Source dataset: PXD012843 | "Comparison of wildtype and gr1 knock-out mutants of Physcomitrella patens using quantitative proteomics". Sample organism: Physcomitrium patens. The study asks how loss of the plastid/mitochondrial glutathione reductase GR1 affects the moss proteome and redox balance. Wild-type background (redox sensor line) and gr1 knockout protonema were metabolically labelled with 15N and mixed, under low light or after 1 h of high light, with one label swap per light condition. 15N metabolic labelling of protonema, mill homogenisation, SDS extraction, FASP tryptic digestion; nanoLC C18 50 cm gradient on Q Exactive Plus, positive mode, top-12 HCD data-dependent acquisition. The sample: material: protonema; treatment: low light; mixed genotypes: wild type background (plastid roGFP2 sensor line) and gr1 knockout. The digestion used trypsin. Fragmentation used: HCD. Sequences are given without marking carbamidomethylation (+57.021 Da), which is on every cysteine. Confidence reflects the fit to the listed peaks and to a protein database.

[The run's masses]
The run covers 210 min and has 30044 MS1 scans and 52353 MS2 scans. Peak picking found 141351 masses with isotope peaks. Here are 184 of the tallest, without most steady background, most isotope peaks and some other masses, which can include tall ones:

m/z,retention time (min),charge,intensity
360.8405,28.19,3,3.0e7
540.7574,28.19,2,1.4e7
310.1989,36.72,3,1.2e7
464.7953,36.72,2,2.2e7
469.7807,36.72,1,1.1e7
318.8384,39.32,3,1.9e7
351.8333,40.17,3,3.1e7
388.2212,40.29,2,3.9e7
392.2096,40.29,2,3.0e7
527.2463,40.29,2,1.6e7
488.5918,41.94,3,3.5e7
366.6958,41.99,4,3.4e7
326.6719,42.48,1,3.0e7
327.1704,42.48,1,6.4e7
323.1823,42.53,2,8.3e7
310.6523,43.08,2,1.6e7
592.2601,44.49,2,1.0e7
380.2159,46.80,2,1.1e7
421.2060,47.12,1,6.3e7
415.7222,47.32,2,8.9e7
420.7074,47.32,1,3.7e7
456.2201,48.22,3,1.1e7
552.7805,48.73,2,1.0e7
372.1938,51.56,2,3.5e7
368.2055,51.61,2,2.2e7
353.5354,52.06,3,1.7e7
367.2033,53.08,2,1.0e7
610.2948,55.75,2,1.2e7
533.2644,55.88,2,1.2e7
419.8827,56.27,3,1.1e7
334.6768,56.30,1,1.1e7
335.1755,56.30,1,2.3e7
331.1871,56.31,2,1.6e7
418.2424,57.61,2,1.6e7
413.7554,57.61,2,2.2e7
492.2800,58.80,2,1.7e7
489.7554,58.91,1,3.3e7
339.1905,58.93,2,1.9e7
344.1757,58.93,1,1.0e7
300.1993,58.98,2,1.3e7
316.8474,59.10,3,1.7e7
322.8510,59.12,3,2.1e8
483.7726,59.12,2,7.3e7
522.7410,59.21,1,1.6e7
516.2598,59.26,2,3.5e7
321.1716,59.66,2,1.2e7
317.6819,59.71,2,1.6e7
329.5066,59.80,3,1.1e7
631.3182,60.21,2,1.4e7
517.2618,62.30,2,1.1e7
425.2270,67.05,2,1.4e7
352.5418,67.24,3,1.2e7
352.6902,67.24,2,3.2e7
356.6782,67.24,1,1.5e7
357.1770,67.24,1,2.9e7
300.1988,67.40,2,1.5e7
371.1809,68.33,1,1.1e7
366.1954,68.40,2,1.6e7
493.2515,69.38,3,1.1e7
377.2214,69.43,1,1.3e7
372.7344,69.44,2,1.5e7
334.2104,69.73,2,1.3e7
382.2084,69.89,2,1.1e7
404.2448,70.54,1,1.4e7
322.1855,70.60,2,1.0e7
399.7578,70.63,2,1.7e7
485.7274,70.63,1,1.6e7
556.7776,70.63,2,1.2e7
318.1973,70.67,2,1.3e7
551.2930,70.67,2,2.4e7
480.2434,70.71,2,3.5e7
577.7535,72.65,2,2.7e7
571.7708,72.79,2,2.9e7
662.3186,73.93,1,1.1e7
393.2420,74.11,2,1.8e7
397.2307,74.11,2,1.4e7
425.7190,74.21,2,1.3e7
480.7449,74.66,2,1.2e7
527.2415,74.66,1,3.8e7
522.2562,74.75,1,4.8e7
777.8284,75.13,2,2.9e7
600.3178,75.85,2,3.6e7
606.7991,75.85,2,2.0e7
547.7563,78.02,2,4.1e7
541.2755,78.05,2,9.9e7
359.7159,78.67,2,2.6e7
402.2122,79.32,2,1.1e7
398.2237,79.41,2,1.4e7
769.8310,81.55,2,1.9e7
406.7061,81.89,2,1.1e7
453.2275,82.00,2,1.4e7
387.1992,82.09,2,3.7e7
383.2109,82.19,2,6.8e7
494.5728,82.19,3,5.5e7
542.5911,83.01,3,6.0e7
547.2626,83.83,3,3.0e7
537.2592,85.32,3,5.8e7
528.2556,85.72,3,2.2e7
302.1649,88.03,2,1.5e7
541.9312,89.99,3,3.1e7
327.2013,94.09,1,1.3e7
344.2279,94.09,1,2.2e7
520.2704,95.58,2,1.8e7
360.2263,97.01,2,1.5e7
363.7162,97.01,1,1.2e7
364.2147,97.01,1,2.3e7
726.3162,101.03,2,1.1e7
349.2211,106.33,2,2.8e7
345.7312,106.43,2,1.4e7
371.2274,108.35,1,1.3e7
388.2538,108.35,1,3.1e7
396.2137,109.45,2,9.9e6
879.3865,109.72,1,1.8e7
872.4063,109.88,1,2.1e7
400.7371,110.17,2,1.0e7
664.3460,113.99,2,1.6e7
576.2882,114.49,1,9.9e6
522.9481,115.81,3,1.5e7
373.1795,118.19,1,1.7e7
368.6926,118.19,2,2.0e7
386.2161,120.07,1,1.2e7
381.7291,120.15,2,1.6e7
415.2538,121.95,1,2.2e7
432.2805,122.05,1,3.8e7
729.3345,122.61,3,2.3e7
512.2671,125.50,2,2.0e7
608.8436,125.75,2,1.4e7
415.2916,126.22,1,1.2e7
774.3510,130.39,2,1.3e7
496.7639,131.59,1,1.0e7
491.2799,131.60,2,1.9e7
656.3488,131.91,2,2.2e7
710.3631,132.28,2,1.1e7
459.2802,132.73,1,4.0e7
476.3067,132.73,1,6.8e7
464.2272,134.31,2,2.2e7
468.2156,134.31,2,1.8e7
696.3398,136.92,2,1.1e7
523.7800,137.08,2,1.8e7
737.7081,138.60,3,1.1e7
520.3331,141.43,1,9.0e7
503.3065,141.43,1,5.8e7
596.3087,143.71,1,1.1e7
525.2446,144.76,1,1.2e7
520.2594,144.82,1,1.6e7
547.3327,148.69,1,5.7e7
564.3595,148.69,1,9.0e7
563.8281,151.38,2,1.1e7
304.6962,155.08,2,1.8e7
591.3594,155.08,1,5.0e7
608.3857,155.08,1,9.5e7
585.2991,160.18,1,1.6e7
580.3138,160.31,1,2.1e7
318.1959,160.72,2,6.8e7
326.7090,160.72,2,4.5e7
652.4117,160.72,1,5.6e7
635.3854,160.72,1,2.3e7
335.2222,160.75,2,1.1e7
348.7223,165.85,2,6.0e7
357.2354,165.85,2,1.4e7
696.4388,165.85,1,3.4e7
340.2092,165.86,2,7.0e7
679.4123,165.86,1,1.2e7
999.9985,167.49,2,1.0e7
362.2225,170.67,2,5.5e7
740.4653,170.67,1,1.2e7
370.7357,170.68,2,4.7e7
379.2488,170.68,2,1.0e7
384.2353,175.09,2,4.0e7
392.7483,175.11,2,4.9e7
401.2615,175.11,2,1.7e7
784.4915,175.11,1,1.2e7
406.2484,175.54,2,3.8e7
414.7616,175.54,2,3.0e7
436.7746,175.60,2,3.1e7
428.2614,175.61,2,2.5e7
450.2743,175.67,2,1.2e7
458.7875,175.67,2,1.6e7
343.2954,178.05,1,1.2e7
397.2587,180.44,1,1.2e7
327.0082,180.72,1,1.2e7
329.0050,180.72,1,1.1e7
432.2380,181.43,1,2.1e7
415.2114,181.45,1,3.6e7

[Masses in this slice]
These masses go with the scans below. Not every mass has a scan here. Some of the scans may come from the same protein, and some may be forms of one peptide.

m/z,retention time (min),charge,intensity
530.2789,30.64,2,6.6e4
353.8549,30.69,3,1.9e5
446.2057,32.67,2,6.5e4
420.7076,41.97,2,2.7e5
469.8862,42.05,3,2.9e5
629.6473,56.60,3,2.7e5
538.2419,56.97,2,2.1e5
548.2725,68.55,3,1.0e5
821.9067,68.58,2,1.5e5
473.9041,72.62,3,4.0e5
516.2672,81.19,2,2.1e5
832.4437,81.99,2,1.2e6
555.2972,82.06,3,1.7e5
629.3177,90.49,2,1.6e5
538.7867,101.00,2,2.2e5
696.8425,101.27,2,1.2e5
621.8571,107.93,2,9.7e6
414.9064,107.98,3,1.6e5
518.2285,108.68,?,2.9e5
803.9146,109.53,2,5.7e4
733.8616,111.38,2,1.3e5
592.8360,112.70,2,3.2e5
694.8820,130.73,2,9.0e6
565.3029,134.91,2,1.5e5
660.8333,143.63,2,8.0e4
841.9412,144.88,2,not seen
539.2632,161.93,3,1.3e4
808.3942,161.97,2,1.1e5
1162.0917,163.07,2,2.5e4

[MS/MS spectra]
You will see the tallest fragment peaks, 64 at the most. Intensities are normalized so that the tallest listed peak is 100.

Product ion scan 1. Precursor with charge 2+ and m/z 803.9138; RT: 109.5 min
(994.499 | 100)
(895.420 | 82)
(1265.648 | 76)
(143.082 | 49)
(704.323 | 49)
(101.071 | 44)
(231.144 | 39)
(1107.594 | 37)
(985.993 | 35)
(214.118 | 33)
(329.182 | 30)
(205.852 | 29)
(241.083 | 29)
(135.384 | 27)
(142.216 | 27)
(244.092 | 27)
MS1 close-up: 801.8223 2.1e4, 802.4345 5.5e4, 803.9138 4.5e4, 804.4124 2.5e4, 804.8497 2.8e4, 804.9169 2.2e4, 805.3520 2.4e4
Sequence: AAAQGTIVVDNSSAFR
Assignment confidence: high, 90%
From: aspartate-semialdehyde dehydrogenase (LOC112282327, A0A7I3ZHY3)
Peak labels: 994.499 -> y9; 895.420 -> y8; 1265.648 -> y12; 143.082 -> b2; 101.071 -> imm Q; 1107.594 -> y10; 214.118 -> b3

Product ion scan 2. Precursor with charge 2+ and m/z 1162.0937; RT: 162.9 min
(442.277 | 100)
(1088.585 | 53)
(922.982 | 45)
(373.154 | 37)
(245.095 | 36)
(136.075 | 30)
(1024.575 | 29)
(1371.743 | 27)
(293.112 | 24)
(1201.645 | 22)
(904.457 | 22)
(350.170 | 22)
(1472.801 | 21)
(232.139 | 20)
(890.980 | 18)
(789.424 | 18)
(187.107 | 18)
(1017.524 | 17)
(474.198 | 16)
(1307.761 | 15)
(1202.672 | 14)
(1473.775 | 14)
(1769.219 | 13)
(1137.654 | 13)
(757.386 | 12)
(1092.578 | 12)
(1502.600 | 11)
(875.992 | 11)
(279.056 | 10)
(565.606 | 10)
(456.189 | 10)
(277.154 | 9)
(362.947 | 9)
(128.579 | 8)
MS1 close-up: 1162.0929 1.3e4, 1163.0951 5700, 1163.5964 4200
Sequence: SVYEPM[+15.9949]QTGLIAIDSM[+15.9949]IPIGR
Assignment confidence: very high, 99%
From: ATP synthase subunit alpha, chloroplastic (atpA, Q6YXK3)
Peak labels: 442.277 -> y4; 1088.585 -> y10; 922.982 -> y17^2; 373.154 -> int PM[+15.9949]Q; 245.095 -> int PM[+15.9949]; 136.075 -> imm Y; 1024.575 -> y10-CH4SO; 1371.743 -> y13; 293.112 -> int YE; 1201.645 -> y11; 904.457 -> y8; 350.170 -> b3; 1472.801 -> y14; 232.139 -> y2; 890.980 -> y17-CH4SO^2; 789.424 -> y7; 187.107 -> b2; 1017.524 -> y9; 474.198 -> int PM[+15.9949]QT; 1307.761 -> y13-CH4SO; 1137.654 -> y11-CH4SO

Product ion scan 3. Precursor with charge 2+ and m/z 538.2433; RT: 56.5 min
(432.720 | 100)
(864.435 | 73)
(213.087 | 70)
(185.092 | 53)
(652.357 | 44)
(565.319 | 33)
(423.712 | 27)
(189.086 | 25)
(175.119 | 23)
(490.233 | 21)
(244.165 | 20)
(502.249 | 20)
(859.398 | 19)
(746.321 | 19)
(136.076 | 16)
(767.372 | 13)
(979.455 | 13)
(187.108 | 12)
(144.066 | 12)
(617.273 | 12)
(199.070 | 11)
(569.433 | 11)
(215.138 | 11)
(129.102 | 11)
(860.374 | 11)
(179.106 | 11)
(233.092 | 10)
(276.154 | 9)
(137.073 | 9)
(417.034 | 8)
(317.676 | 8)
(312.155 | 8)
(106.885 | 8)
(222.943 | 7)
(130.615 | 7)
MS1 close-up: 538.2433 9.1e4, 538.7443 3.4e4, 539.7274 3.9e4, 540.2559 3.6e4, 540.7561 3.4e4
Sequence: DTLEDPEEK
Assignment confidence: very high, 99%
From: RuBisCO large subunit-binding protein subunit alpha, chloroplastic (LOC112277020, A0A2K1IGG6)
Peak labels: 189.086 -> a2; 502.249 -> y4; 859.398 -> y7; 746.321 -> y6; 617.273 -> y5; 199.070 -> b2-H2O; 129.102 -> y1-H2O; 276.154 -> y2; 312.155 -> b3-H2O

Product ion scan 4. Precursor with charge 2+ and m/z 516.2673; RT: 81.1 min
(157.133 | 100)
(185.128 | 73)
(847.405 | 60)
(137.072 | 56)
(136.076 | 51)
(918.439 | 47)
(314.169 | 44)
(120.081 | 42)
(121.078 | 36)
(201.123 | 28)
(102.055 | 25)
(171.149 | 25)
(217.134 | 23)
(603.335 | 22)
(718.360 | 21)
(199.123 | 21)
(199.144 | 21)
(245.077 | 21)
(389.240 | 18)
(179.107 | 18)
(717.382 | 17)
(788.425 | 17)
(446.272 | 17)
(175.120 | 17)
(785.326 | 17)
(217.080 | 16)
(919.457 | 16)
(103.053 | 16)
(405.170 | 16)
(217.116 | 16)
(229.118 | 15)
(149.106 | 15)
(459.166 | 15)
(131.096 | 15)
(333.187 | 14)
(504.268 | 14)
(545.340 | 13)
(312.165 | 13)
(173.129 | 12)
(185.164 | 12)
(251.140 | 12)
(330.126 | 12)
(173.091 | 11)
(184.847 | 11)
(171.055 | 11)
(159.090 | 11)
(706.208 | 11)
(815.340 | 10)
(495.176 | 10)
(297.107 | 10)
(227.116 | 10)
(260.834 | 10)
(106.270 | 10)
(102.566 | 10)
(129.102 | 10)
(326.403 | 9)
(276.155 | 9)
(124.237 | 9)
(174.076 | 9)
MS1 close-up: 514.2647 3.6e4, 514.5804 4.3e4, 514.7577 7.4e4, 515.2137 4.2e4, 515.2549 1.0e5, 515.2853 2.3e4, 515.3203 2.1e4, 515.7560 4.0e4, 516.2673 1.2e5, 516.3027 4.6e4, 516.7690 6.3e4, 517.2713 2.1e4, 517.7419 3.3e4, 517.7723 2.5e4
Sequence: LAEDVDLEK
Assignment confidence: very high, 99%
From: a variant or close relative of Uncharacterized protein (LOC112279895, A9TRB0)
Peak labels: 157.133 -> a2; 185.128 -> b2; 847.405 -> y7; 918.439 -> y8; 314.169 -> b3; 102.055 -> imm E; 603.335 -> y5; 718.360 -> y6; 389.240 -> y3; 504.268 -> y4; 330.126 -> int DVD; 129.102 -> y1-H2O; 276.155 -> y2

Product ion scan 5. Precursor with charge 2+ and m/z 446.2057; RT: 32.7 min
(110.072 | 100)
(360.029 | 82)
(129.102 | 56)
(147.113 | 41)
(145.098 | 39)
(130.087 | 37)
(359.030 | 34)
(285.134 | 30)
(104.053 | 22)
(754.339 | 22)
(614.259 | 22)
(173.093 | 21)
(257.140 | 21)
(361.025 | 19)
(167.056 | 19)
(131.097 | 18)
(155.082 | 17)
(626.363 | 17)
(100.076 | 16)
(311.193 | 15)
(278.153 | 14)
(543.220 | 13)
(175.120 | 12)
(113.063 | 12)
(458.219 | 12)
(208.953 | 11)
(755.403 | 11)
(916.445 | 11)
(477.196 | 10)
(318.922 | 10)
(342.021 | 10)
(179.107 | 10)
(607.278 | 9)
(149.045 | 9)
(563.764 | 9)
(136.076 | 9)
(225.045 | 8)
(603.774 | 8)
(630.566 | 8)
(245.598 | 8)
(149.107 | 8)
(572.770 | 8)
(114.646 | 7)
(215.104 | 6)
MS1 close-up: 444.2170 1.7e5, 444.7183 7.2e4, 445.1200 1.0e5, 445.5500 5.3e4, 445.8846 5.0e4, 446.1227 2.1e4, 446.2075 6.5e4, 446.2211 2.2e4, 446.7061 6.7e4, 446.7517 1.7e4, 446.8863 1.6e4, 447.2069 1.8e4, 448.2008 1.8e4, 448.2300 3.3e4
Sequence: HFEEAMK
Assignment confidence: very high, 98%
From: Uncharacterized protein (LOC112279895, A9TRB0)
Peak labels: 110.072 -> imm H; 129.102 -> y1-H2O; 147.113 -> y1; 130.087 -> y1-NH3; 285.134 -> b2; 104.053 -> imm M; 754.339 -> y6; 614.259 -> b5; 257.140 -> a2; 278.153 -> y2; 543.220 -> b4; 477.196 -> int FEEA; 607.278 -> y5

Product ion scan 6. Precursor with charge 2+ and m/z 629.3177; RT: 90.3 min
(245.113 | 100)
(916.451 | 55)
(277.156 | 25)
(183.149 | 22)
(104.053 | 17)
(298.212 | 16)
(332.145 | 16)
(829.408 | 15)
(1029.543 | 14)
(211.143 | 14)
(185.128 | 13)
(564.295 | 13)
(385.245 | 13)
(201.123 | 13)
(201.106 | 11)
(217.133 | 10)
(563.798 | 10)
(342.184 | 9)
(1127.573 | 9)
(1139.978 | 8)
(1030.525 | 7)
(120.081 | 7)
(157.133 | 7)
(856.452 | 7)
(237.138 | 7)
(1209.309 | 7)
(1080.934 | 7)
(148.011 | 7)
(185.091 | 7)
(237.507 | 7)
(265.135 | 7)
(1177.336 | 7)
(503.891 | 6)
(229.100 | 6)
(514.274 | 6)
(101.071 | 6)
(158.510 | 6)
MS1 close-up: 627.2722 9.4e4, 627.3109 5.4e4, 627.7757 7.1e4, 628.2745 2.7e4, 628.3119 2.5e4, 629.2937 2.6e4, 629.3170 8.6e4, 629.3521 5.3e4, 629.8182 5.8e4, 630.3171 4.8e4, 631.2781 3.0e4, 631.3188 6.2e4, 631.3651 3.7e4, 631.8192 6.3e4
Sequence: MPISSDLQNPR
Assignment confidence: very high, 99%
From: UDP-glucose 4,6-dehydratase (LOC112277341, A0A2K1IDV2)
Peak labels: 916.451 -> y8; 104.053 -> imm M; 829.408 -> y7; 1029.543 -> y9; 564.295 -> y10^2 isotope; 201.106 -> a2; 563.798 -> y10^2; 342.184 -> b3; 229.100 -> b2; 514.274 -> y4; 101.071 -> imm Q

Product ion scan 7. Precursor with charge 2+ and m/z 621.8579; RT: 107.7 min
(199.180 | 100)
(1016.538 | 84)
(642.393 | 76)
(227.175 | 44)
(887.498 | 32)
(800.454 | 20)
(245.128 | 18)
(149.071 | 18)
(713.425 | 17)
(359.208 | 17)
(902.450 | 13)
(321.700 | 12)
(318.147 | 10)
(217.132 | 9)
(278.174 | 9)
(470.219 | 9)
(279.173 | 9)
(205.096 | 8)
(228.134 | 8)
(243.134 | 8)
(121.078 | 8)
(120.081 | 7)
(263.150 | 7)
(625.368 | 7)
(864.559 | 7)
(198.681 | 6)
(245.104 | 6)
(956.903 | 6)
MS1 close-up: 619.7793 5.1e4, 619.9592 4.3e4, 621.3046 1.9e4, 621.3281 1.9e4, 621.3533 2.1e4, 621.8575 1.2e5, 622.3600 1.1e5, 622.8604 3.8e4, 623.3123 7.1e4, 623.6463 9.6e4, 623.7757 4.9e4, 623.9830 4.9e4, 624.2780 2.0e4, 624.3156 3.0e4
Sequence: LIESSAPGIISR
Assignment confidence: high, 90%
From: ATP synthase subunit alpha, chloroplastic (atpA, Q6YXK3)
Peak labels: 199.180 -> a2; 1016.538 -> y10; 642.393 -> y6; 227.175 -> b2; 887.498 -> y9; 800.454 -> y8; 713.425 -> y7; 321.700 -> y6^2; 243.134 -> int IE; 625.368 -> y6-NH3

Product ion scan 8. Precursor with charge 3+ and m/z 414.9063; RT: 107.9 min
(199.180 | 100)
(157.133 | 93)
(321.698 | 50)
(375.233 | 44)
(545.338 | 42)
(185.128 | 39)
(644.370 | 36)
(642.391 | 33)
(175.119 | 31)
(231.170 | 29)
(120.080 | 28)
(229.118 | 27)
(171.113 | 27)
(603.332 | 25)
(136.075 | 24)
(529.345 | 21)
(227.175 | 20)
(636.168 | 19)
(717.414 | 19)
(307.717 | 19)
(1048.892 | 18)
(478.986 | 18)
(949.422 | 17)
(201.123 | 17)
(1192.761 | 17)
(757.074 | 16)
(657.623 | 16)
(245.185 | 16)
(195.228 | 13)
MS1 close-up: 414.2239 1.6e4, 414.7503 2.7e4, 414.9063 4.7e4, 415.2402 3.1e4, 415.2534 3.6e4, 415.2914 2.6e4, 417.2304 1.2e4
Same neutral mass as scan 7, at another charge and at about the same time. The peaks in common include scan 7's b2, y6 and y6^2.
Sequence: LIESSAPGIISR
Assignment confidence: high, 90%
From: ATP synthase subunit alpha, chloroplastic (atpA, Q6YXK3)
Peak labels: 199.180 -> a2; 321.698 -> y6^2; 375.233 -> y3; 545.338 -> y5; 642.391 -> y6; 175.119 -> y1; 227.175 -> b2

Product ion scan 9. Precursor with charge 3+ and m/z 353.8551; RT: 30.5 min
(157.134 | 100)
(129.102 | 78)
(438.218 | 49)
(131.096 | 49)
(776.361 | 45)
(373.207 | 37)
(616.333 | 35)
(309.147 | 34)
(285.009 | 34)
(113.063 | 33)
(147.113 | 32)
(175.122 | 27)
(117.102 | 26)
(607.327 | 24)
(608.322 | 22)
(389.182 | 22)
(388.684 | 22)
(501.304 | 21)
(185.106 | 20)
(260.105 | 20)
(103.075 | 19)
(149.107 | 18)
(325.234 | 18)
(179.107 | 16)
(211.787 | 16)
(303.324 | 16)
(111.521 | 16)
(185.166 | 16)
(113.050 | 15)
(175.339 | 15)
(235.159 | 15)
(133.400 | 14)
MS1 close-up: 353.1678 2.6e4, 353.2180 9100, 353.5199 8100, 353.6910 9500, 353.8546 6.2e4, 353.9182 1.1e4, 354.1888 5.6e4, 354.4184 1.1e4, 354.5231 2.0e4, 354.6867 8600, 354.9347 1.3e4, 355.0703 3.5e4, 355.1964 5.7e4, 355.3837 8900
Sequence: AIVCDKPEK
Assignment confidence: very high, 99%
From: RuBisCO large subunit-binding protein subunit alpha, chloroplastic (LOC112277020, A0A2K1IGG6)
Peak labels: 157.134 -> a2; 129.102 -> y1-H2O; 438.218 -> y7^2; 776.361 -> y6; 373.207 -> y3; 616.333 -> y5; 147.113 -> y1; 389.182 -> y6^2 isotope; 388.684 -> y6^2; 501.304 -> y4

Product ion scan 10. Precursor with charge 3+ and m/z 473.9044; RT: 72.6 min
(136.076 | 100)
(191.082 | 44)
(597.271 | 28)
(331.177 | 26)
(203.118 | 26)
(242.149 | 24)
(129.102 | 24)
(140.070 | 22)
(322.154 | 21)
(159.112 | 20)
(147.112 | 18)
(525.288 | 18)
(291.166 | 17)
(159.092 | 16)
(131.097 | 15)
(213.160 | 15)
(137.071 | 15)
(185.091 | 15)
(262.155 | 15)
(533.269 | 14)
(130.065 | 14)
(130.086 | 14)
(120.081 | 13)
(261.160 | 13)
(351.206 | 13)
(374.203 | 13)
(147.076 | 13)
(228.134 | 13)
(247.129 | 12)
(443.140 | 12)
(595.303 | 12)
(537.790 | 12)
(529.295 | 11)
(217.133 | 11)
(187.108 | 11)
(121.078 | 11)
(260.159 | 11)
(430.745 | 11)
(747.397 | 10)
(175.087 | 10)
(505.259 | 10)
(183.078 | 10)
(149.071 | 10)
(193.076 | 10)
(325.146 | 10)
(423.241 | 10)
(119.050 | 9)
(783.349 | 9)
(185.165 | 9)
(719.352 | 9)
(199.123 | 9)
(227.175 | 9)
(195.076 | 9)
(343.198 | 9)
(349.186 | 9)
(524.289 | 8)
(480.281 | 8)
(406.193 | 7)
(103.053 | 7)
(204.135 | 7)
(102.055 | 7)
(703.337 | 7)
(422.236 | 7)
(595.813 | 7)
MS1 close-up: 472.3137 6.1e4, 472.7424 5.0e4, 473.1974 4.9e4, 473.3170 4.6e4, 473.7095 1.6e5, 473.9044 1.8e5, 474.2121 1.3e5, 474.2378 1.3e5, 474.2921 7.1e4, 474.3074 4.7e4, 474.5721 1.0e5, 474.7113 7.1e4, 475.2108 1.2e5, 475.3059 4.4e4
Sequence: ETDDVLNKVDSGK
Assignment confidence: very high, 99%
From: Thylakoid soluble phosphoprotein TSP9 (LOC112293990, A0A7I3YYL0)
Peak labels: 129.102 -> y1-H2O; 147.112 -> y1; 291.166 -> y3; 130.086 -> y1-NH3; 374.203 -> y7^2; 443.140 -> b4-H2O; 595.303 -> y11^2; 537.790 -> y10^2; 187.108 -> y2-NH3; 430.745 -> y8^2; 747.397 -> y7; 505.259 -> y5; 480.281 -> y9^2; 406.193 -> y4; 204.135 -> y2; 102.055 -> a1; 422.236 -> y8-NH3^2

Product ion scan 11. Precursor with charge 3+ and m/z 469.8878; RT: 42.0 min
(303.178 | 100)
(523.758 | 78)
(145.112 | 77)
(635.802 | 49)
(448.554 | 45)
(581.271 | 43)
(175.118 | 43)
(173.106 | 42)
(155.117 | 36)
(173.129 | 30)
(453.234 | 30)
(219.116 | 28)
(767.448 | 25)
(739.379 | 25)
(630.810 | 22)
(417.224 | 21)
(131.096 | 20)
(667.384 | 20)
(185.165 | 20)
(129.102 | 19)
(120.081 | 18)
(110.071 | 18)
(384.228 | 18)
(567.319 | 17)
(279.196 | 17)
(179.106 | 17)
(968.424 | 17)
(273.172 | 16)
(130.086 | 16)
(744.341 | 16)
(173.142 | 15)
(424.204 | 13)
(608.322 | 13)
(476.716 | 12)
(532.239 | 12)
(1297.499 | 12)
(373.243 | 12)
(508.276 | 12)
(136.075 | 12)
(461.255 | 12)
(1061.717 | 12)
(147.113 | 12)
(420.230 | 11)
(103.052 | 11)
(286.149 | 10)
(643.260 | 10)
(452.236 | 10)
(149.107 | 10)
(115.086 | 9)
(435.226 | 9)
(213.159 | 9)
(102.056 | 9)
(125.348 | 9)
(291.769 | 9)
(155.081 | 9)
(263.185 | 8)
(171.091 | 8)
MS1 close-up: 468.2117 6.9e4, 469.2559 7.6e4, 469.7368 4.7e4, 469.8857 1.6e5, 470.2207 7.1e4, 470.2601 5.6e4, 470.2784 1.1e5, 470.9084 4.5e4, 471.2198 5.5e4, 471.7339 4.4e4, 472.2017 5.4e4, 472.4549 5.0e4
Sequence: M[+15.9949]VDNRPFNDQR
Assignment confidence: very high, 99%
From: UDP-glucose 4,6-dehydratase (LOC112277341, A0A2K1IDV2)
Peak labels: 303.178 -> y2; 523.758 -> y8^2; 448.554 -> precursor-CH4SO^3; 581.271 -> y9^2; 175.118 -> y1; 219.116 -> a2; 630.810 -> y10^2; 120.081 -> imm F; 286.149 -> y2-NH3

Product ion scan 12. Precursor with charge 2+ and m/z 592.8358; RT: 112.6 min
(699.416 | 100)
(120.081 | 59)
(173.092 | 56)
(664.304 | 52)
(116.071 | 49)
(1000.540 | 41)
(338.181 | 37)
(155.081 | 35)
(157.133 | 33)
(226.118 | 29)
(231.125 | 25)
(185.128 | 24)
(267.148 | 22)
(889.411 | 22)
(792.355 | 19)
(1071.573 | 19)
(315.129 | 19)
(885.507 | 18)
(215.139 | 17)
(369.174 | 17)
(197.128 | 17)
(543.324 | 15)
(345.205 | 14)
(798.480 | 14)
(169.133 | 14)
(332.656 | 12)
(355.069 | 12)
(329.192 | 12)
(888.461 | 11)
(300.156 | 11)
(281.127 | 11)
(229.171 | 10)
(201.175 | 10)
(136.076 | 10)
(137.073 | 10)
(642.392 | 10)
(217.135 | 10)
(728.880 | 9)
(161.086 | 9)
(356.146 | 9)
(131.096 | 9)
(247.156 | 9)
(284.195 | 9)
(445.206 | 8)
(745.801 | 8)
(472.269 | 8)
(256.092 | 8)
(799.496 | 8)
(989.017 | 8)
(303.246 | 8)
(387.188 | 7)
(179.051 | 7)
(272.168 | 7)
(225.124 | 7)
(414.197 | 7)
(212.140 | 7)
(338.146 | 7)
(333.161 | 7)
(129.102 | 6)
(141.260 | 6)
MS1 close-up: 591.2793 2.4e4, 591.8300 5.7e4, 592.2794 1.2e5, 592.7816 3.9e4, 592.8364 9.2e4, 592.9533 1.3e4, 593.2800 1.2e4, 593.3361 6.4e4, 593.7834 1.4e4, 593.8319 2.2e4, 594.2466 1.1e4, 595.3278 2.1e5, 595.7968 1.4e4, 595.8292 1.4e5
Sequence: LADSVGVTLGPR
Assignment confidence: very high, 99%
From: RuBisCO large subunit-binding protein subunit alpha, chloroplastic (LOC112277020, A0A2K1IGG6)
Peak labels: 699.416 -> y7; 1000.540 -> y10; 157.133 -> a2; 185.128 -> b2; 1071.573 -> y11; 885.507 -> y9; 369.174 -> b4-H2O; 543.324 -> y5; 798.480 -> y8; 329.192 -> y3; 300.156 -> b3; 642.392 -> y6; 387.188 -> b4; 272.168 -> y2

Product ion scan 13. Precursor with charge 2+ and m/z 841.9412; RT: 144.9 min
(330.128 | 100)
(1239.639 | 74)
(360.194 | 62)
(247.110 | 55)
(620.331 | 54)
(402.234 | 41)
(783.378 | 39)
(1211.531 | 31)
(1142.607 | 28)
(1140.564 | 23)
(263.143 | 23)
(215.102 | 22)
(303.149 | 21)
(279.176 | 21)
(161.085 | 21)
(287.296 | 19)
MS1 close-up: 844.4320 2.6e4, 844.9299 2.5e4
Sequence: VDDLPGIEALQEPGTK at M+1
Assignment confidence: high, 90%
From: Phospholipase A-2-activating protein (LOC112290545, A0A2K1JMQ7)
Peak labels: 330.128 -> b3; 620.331 -> y12^2; 402.234 -> y4; 1142.607 -> y11; 215.102 -> b2

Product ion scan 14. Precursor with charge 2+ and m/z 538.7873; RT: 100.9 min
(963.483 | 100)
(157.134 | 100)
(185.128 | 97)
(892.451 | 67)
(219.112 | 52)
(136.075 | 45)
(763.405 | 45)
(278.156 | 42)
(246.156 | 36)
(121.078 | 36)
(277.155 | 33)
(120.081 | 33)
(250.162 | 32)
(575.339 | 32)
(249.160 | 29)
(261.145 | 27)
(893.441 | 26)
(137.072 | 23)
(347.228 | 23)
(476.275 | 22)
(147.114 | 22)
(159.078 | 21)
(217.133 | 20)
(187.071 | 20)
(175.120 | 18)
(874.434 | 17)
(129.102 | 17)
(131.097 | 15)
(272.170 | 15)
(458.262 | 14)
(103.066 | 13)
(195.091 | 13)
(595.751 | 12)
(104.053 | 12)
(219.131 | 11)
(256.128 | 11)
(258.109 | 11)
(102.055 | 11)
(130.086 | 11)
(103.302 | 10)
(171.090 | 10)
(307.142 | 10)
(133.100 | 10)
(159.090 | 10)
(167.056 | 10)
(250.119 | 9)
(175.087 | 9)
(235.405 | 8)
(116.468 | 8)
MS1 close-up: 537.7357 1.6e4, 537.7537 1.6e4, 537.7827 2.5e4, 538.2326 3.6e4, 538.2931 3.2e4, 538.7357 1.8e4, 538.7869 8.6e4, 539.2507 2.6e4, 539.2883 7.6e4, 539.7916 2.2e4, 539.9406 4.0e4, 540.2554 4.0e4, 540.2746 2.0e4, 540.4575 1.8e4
Sequence: IAEGMVESLK
Assignment confidence: very high, 99%
From: Uncharacterized protein (LOC112293626, A0A2K1J972)
Peak labels: 963.483 -> y9; 157.134 -> a2; 185.128 -> b2; 892.451 -> y8; 763.405 -> y7; 575.339 -> y5; 347.228 -> y3; 476.275 -> y4; 147.114 -> y1; 159.078 -> int EG-CO; 187.071 -> int EG; 874.434 -> y8-H2O; 129.102 -> y1-H2O; 458.262 -> y4-H2O; 104.053 -> imm M; 258.109 -> int AEG; 102.055 -> imm E; 130.086 -> y1-NH3

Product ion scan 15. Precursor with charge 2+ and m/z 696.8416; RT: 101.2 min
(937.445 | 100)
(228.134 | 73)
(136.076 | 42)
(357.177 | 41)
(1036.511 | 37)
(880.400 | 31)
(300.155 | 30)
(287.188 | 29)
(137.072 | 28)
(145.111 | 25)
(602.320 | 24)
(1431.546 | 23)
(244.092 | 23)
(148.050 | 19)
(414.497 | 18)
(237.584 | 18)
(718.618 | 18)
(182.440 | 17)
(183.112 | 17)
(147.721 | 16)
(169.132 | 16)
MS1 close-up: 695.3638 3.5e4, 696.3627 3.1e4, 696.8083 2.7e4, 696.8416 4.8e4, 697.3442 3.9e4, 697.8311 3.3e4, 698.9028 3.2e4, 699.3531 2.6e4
Sequence: LNEVGYDDVGGVR
Assignment confidence: high, 90%
From: a variant or close relative of Uncharacterized protein (LOC112279895, A9TRB0)
Peak labels: 937.445 -> y9; 228.134 -> b2; 136.076 -> imm Y; 357.177 -> b3; 1036.511 -> y10; 880.400 -> y8; 602.320 -> y6; 244.092 -> int NE

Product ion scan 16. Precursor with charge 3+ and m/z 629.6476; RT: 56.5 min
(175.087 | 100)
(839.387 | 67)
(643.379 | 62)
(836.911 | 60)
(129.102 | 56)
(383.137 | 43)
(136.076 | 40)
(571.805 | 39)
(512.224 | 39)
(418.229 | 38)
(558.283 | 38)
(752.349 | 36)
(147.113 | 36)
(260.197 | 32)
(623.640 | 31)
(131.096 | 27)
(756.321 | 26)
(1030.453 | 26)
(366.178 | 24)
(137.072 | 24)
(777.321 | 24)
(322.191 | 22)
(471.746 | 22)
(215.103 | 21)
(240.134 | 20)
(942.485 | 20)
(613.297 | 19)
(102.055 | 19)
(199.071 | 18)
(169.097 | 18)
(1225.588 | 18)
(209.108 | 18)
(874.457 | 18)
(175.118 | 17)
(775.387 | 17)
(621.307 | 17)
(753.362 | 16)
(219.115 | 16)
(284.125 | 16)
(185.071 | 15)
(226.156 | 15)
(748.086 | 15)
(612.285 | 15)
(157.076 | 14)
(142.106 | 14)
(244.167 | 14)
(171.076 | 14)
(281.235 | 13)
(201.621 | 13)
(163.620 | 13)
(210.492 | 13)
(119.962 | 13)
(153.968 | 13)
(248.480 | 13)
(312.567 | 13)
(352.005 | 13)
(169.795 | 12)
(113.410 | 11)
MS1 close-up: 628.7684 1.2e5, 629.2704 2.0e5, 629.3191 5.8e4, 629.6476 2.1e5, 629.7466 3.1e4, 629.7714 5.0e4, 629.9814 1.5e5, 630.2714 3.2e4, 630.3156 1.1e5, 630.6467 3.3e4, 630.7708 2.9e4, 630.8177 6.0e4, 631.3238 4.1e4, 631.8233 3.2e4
Sequence: [+42.0106]-ATPAAAHPGEPSDPKPSSK
Assignment confidence: high, 90%
From: Uncharacterized protein (LOC112279895, A9TRB0)
Peak labels: 643.379 -> y6; 836.911 -> y17^2; 129.102 -> y1-H2O; 418.229 -> y4; 558.283 -> y17^3; 147.113 -> y1; 623.640 -> precursor-H2O^3; 322.191 -> y6^2; 471.746 -> y9^2; 215.103 -> b2; 240.134 -> int PAA; 942.485 -> y9; 613.297 -> y12^2; 102.055 -> imm E; 1225.588 -> y12; 284.125 -> int PGE

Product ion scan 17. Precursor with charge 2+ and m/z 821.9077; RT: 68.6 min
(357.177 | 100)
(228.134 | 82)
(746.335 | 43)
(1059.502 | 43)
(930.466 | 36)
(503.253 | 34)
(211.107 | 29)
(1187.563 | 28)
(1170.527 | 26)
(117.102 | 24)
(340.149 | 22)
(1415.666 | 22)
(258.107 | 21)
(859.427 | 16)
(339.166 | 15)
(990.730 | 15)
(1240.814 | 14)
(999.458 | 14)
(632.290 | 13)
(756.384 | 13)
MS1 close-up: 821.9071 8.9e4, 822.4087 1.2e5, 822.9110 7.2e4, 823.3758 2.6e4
Sequence: VQEVQEAINENNQK
Assignment confidence: very high, 99%
From: Uncharacterized protein (LOC112293626, A0A2K1J972)
Peak labels: 357.177 -> b3; 228.134 -> b2; 746.335 -> y6; 1059.502 -> y9; 930.466 -> y8; 503.253 -> y4; 211.107 -> b2-NH3; 1187.563 -> y10; 1170.527 -> y10-NH3; 340.149 -> b3-NH3; 1415.666 -> y12; 258.107 -> int QE; 859.427 -> y7; 339.166 -> b3-H2O; 632.290 -> y5

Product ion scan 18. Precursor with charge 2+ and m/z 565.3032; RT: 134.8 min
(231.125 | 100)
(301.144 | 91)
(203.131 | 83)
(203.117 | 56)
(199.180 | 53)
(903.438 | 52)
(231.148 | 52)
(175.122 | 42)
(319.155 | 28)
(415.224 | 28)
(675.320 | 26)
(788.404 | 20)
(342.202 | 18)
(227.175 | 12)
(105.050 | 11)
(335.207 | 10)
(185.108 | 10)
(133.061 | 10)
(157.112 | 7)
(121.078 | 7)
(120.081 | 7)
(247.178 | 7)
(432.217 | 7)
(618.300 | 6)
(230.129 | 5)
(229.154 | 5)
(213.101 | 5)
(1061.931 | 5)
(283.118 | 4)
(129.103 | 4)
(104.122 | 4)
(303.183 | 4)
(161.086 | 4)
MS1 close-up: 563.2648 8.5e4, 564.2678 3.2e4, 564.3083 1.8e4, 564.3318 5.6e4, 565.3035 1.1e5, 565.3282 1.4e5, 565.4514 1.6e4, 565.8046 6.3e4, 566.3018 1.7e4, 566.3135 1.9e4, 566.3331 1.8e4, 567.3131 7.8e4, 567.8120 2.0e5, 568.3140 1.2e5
Sequence: LIDLGWQER
Assignment confidence: very high, 99%
From: UDP-glucose 4,6-dehydratase (LOC112277341, A0A2K1IDV2)
Peak labels: 301.144 -> y4-NH3^2; 199.180 -> a2; 903.438 -> y7; 175.122 -> y1; 675.320 -> y5; 788.404 -> y6; 342.202 -> b3; 227.175 -> b2; 432.217 -> y3; 618.300 -> y4

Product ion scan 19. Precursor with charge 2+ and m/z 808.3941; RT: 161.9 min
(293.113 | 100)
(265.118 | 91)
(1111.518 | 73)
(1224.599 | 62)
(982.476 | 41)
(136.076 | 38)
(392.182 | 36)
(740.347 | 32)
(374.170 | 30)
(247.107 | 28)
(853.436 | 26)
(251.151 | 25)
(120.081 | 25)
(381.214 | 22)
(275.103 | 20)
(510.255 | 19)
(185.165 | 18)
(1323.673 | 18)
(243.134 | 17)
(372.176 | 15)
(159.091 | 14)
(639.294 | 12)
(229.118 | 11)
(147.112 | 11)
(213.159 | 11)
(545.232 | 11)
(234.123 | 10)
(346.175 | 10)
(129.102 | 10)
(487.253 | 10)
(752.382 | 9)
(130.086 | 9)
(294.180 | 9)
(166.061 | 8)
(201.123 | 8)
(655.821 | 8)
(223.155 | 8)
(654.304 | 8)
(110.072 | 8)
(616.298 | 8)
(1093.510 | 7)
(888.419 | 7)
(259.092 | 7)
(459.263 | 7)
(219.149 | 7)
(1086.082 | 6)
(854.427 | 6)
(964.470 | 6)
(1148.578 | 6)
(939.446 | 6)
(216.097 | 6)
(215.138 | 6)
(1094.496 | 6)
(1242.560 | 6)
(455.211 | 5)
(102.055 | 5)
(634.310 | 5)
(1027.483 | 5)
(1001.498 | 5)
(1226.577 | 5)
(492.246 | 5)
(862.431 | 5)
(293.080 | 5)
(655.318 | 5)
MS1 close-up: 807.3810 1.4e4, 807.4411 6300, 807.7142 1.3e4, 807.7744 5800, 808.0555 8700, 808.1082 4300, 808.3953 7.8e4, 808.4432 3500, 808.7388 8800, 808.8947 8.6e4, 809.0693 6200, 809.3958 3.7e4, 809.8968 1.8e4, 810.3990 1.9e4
Sequence: EYVIEELTEESFK
Assignment confidence: very high, 99%
From: aspartate-semialdehyde dehydrogenase (LOC112282327, A0A7I3ZHY3)
Peak labels: 293.113 -> b2; 265.118 -> a2; 1111.518 -> y9; 1224.599 -> y10; 982.476 -> y8; 136.076 -> imm Y; 392.182 -> b3; 740.347 -> y6; 374.170 -> b3-H2O; 853.436 -> y7; 120.081 -> imm F; 381.214 -> y3; 275.103 -> b2-H2O; 510.255 -> y4; 185.165 -> int VI-CO; 1323.673 -> y11; 243.134 -> int IE; 372.176 -> int IEE; 639.294 -> y5; 147.112 -> y1; 213.159 -> int VI; 129.102 -> y1-H2O; 487.253 -> b4-H2O; 130.086 -> y1-NH3; 294.180 -> y2; 616.298 -> b5-H2O; 1093.510 -> y9-H2O; 259.092 -> int EE; 964.470 -> y8-H2O; 215.138 -> int LT; 1094.496 -> y9-NH3; 102.055 -> a1; 634.310 -> b5; 492.246 -> y4-H2O

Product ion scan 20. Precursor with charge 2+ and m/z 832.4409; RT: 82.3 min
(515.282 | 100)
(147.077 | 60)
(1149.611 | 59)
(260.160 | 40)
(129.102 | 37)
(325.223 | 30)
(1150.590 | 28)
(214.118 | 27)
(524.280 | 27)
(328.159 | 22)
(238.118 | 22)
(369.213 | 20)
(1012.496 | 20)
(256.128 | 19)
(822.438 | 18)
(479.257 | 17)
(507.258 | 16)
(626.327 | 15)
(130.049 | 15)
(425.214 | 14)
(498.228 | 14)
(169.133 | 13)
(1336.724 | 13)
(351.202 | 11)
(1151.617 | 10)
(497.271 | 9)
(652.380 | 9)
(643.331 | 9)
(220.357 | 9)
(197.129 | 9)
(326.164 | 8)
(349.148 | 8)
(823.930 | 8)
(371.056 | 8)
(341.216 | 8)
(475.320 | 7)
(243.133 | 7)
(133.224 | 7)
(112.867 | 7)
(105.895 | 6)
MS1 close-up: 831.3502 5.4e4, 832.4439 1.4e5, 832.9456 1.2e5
Sequence: GGVNPVKPGTNQPGTLQ
Assignment confidence: very high, 99%
From: Uncharacterized protein (LOC112290072, A0A2K1L8U0)
Peak labels: 515.282 -> y5; 147.077 -> y1; 1149.611 -> b12; 260.160 -> y2; 325.223 -> int PVK; 214.118 -> b3; 524.280 -> b6; 328.159 -> b4; 238.118 -> int PGT-H2O; 369.213 -> int PGTL; 1012.496 -> y10; 256.128 -> int PGT; 507.258 -> b6-NH3; 626.327 -> y6-NH3; 130.049 -> y1-NH3; 425.214 -> b5; 498.228 -> int PGTNQ; 169.133 -> int PV-CO; 1336.724 -> y13; 497.271 -> y5-H2O; 652.380 -> b7; 643.331 -> y6; 197.129 -> int PV; 823.930 -> precursor-NH3^2; 243.133 -> y2-NH3

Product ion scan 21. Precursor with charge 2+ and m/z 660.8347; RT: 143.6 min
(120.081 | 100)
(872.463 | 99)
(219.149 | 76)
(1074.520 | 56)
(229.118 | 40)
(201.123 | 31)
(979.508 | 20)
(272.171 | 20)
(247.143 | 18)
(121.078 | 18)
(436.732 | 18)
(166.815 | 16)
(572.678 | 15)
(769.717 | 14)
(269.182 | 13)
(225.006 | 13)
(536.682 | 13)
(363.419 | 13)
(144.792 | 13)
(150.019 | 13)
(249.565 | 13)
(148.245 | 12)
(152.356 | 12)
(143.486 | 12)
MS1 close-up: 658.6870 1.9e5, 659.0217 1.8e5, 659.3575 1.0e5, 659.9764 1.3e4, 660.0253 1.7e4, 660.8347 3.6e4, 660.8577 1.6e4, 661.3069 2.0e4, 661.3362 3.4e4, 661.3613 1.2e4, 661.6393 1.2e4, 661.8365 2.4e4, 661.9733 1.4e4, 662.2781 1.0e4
Sequence: VFSDPDQFLPR
Assignment confidence: high, 90%
From: Allene oxide synthase (aos, Q8L6G2)
Peak labels: 120.081 -> imm F; 872.463 -> y7; 219.149 -> a2; 1074.520 -> y9; 272.171 -> y2; 247.143 -> b2; 436.732 -> y7^2

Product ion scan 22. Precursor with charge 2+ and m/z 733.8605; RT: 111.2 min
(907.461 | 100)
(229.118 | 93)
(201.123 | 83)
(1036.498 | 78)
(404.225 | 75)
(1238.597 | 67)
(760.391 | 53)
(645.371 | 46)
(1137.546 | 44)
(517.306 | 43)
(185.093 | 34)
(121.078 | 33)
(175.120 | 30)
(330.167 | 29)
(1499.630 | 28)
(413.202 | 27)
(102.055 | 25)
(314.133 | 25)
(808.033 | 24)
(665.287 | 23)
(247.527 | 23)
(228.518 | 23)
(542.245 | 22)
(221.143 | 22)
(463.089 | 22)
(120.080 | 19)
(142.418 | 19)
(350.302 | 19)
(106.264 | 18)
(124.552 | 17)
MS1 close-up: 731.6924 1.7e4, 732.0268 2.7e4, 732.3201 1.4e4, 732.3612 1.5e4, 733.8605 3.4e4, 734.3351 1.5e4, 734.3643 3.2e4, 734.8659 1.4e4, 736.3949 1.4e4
Sequence: VETTEFDQLGTAR
Assignment confidence: very high, 99%
From: a variant or close relative of RuBisCO large subunit-binding protein subunit alpha, chloroplastic (LOC112277020, A0A2K1IGG6)
Peak labels: 907.461 -> y8; 229.118 -> b2; 201.123 -> a2; 1036.498 -> y9; 404.225 -> y4; 1238.597 -> y11; 760.391 -> y7; 645.371 -> y6; 1137.546 -> y10; 517.306 -> y5; 175.120 -> y1; 330.167 -> b3; 413.202 -> b4-H2O; 102.055 -> imm E; 542.245 -> b5-H2O; 120.080 -> imm F

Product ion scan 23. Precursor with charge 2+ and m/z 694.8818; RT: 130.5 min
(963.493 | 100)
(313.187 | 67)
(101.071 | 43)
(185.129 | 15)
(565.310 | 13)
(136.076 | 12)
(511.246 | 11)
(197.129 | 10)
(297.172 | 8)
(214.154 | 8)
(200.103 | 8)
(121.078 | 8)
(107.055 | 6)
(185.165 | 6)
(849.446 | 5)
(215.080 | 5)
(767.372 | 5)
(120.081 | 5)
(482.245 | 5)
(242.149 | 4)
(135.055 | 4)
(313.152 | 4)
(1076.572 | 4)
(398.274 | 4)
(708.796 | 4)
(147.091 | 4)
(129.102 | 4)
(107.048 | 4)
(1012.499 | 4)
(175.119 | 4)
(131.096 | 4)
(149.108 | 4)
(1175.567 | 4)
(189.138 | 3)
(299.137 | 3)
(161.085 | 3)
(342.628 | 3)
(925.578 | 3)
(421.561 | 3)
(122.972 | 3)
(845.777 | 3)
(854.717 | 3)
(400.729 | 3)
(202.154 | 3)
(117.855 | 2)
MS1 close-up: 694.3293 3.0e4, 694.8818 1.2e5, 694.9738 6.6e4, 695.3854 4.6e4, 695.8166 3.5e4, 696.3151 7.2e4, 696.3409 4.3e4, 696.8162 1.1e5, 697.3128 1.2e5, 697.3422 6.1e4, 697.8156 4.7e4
Sequence: IAQIPVSDGYLGR
Assignment confidence: very high, 99%
From: ATP synthase subunit alpha, chloroplastic (atpA, Q6YXK3)
Peak labels: 963.493 -> y9; 313.187 -> b3; 101.071 -> imm Q; 185.129 -> b2; 565.310 -> y5; 136.076 -> imm Y; 197.129 -> int PV; 214.154 -> int QI-CO; 200.103 -> int AQ; 767.372 -> y7; 482.245 -> y9^2; 242.149 -> int QI; 1076.572 -> y10; 175.119 -> y1

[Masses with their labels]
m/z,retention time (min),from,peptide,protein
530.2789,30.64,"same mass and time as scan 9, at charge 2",AIVCDKPEK,"RuBisCO large subunit-binding protein subunit alpha, chloroplastic (A0A2K1IGG6)"
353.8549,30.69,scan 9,AIVCDKPEK,"RuBisCO large subunit-binding protein subunit alpha, chloroplastic (A0A2K1IGG6)"
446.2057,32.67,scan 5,HFEEAMK,Uncharacterized protein (A9TRB0)
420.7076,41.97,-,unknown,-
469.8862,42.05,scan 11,M[+15.9949]VDNRPFNDQR,"UDP-glucose 4,6-dehydratase (A0A2K1IDV2)"
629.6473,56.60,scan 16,[+42.0106]-ATPAAAHPGEPSDPKPSSK,Uncharacterized protein (A9TRB0)
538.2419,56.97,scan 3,DTLEDPEEK,"RuBisCO large subunit-binding protein subunit alpha, chloroplastic (A0A2K1IGG6)"
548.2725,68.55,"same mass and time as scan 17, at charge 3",VQEVQEAINENNQK,Uncharacterized protein (A0A2K1J972)
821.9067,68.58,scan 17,VQEVQEAINENNQK,Uncharacterized protein (A0A2K1J972)
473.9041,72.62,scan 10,ETDDVLNKVDSGK,Thylakoid soluble phosphoprotein TSP9 (A0A7I3YYL0)
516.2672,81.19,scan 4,LAEDVDLEK,a variant or close relative of Uncharacterized protein (A9TRB0)
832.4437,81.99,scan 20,GGVNPVKPGTNQPGTLQ,Uncharacterized protein (A0A2K1L8U0)
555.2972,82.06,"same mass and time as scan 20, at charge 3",GGVNPVKPGTNQPGTLQ,Uncharacterized protein (A0A2K1L8U0)
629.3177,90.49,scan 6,MPISSDLQNPR,"UDP-glucose 4,6-dehydratase (A0A2K1IDV2)"
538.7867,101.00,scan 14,IAEGMVESLK,Uncharacterized protein (A0A2K1J972)
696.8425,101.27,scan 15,LNEVGYDDVGGVR,a variant or close relative of Uncharacterized protein (A9TRB0)
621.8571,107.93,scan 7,LIESSAPGIISR,atpA
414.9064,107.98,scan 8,LIESSAPGIISR,atpA
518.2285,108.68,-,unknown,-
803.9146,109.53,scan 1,AAAQGTIVVDNSSAFR,aspartate-semialdehyde dehydrogenase (A0A7I3ZHY3)
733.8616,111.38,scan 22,VETTEFDQLGTAR,"a variant or close relative of RuBisCO large subunit-binding protein subunit alpha, chloroplastic (A0A2K1IGG6)"
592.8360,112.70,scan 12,LADSVGVTLGPR,"RuBisCO large subunit-binding protein subunit alpha, chloroplastic (A0A2K1IGG6)"
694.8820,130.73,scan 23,IAQIPVSDGYLGR,atpA
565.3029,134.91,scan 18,LIDLGWQER,"UDP-glucose 4,6-dehydratase (A0A2K1IDV2)"
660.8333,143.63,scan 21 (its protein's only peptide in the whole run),VFSDPDQFLPR,aos (rests on one peptide)
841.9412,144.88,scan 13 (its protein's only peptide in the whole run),VDDLPGIEALQEPGTK at M+1,Phospholipase A-2-activating protein (A0A2K1JMQ7) (rests on one peptide)
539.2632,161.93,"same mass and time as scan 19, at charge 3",EYVIEELTEESFK,aspartate-semialdehyde dehydrogenase (A0A7I3ZHY3)
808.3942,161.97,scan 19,EYVIEELTEESFK,aspartate-semialdehyde dehydrogenase (A0A7I3ZHY3)
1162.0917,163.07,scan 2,SVYEPM[+15.9949]QTGLIAIDSM[+15.9949]IPIGR,atpA

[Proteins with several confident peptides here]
- Scans 1 and 19: 2 peptides of aspartate-semialdehyde dehydrogenase (LOC112282327, A0A7I3ZHY3). These scans cover residues 127-139 and 160-175 of its 415 residues.
- Scans 2, 7, 8 and 23: 3 peptides of ATP synthase subunit alpha, chloroplastic (atpA, Q6YXK3). These scans cover residues 95-107, 129-140 and 142-162 of its 507 residues.
- Scans 3, 9, 12 and 22: 4 peptides of RuBisCO large subunit-binding protein subunit alpha, chloroplastic (LOC112277020, A0A2K1IGG6) or of its close relatives.
- Scans 4, 5, 15 and 16: 4 peptides of Uncharacterized protein (LOC112279895, A9TRB0) or of its close relatives.
- Scans 6, 11 and 18: 3 peptides of UDP-glucose 4,6-dehydratase (LOC112277341, A0A2K1IDV2). These scans cover residues 285-295, 303-311 and 563-573 of its 696 residues.
- Scans 14 and 17: 2 peptides of Uncharacterized protein (LOC112293626, A0A2K1J972). These scans cover residues 63-72 and 124-137 of its 467 residues.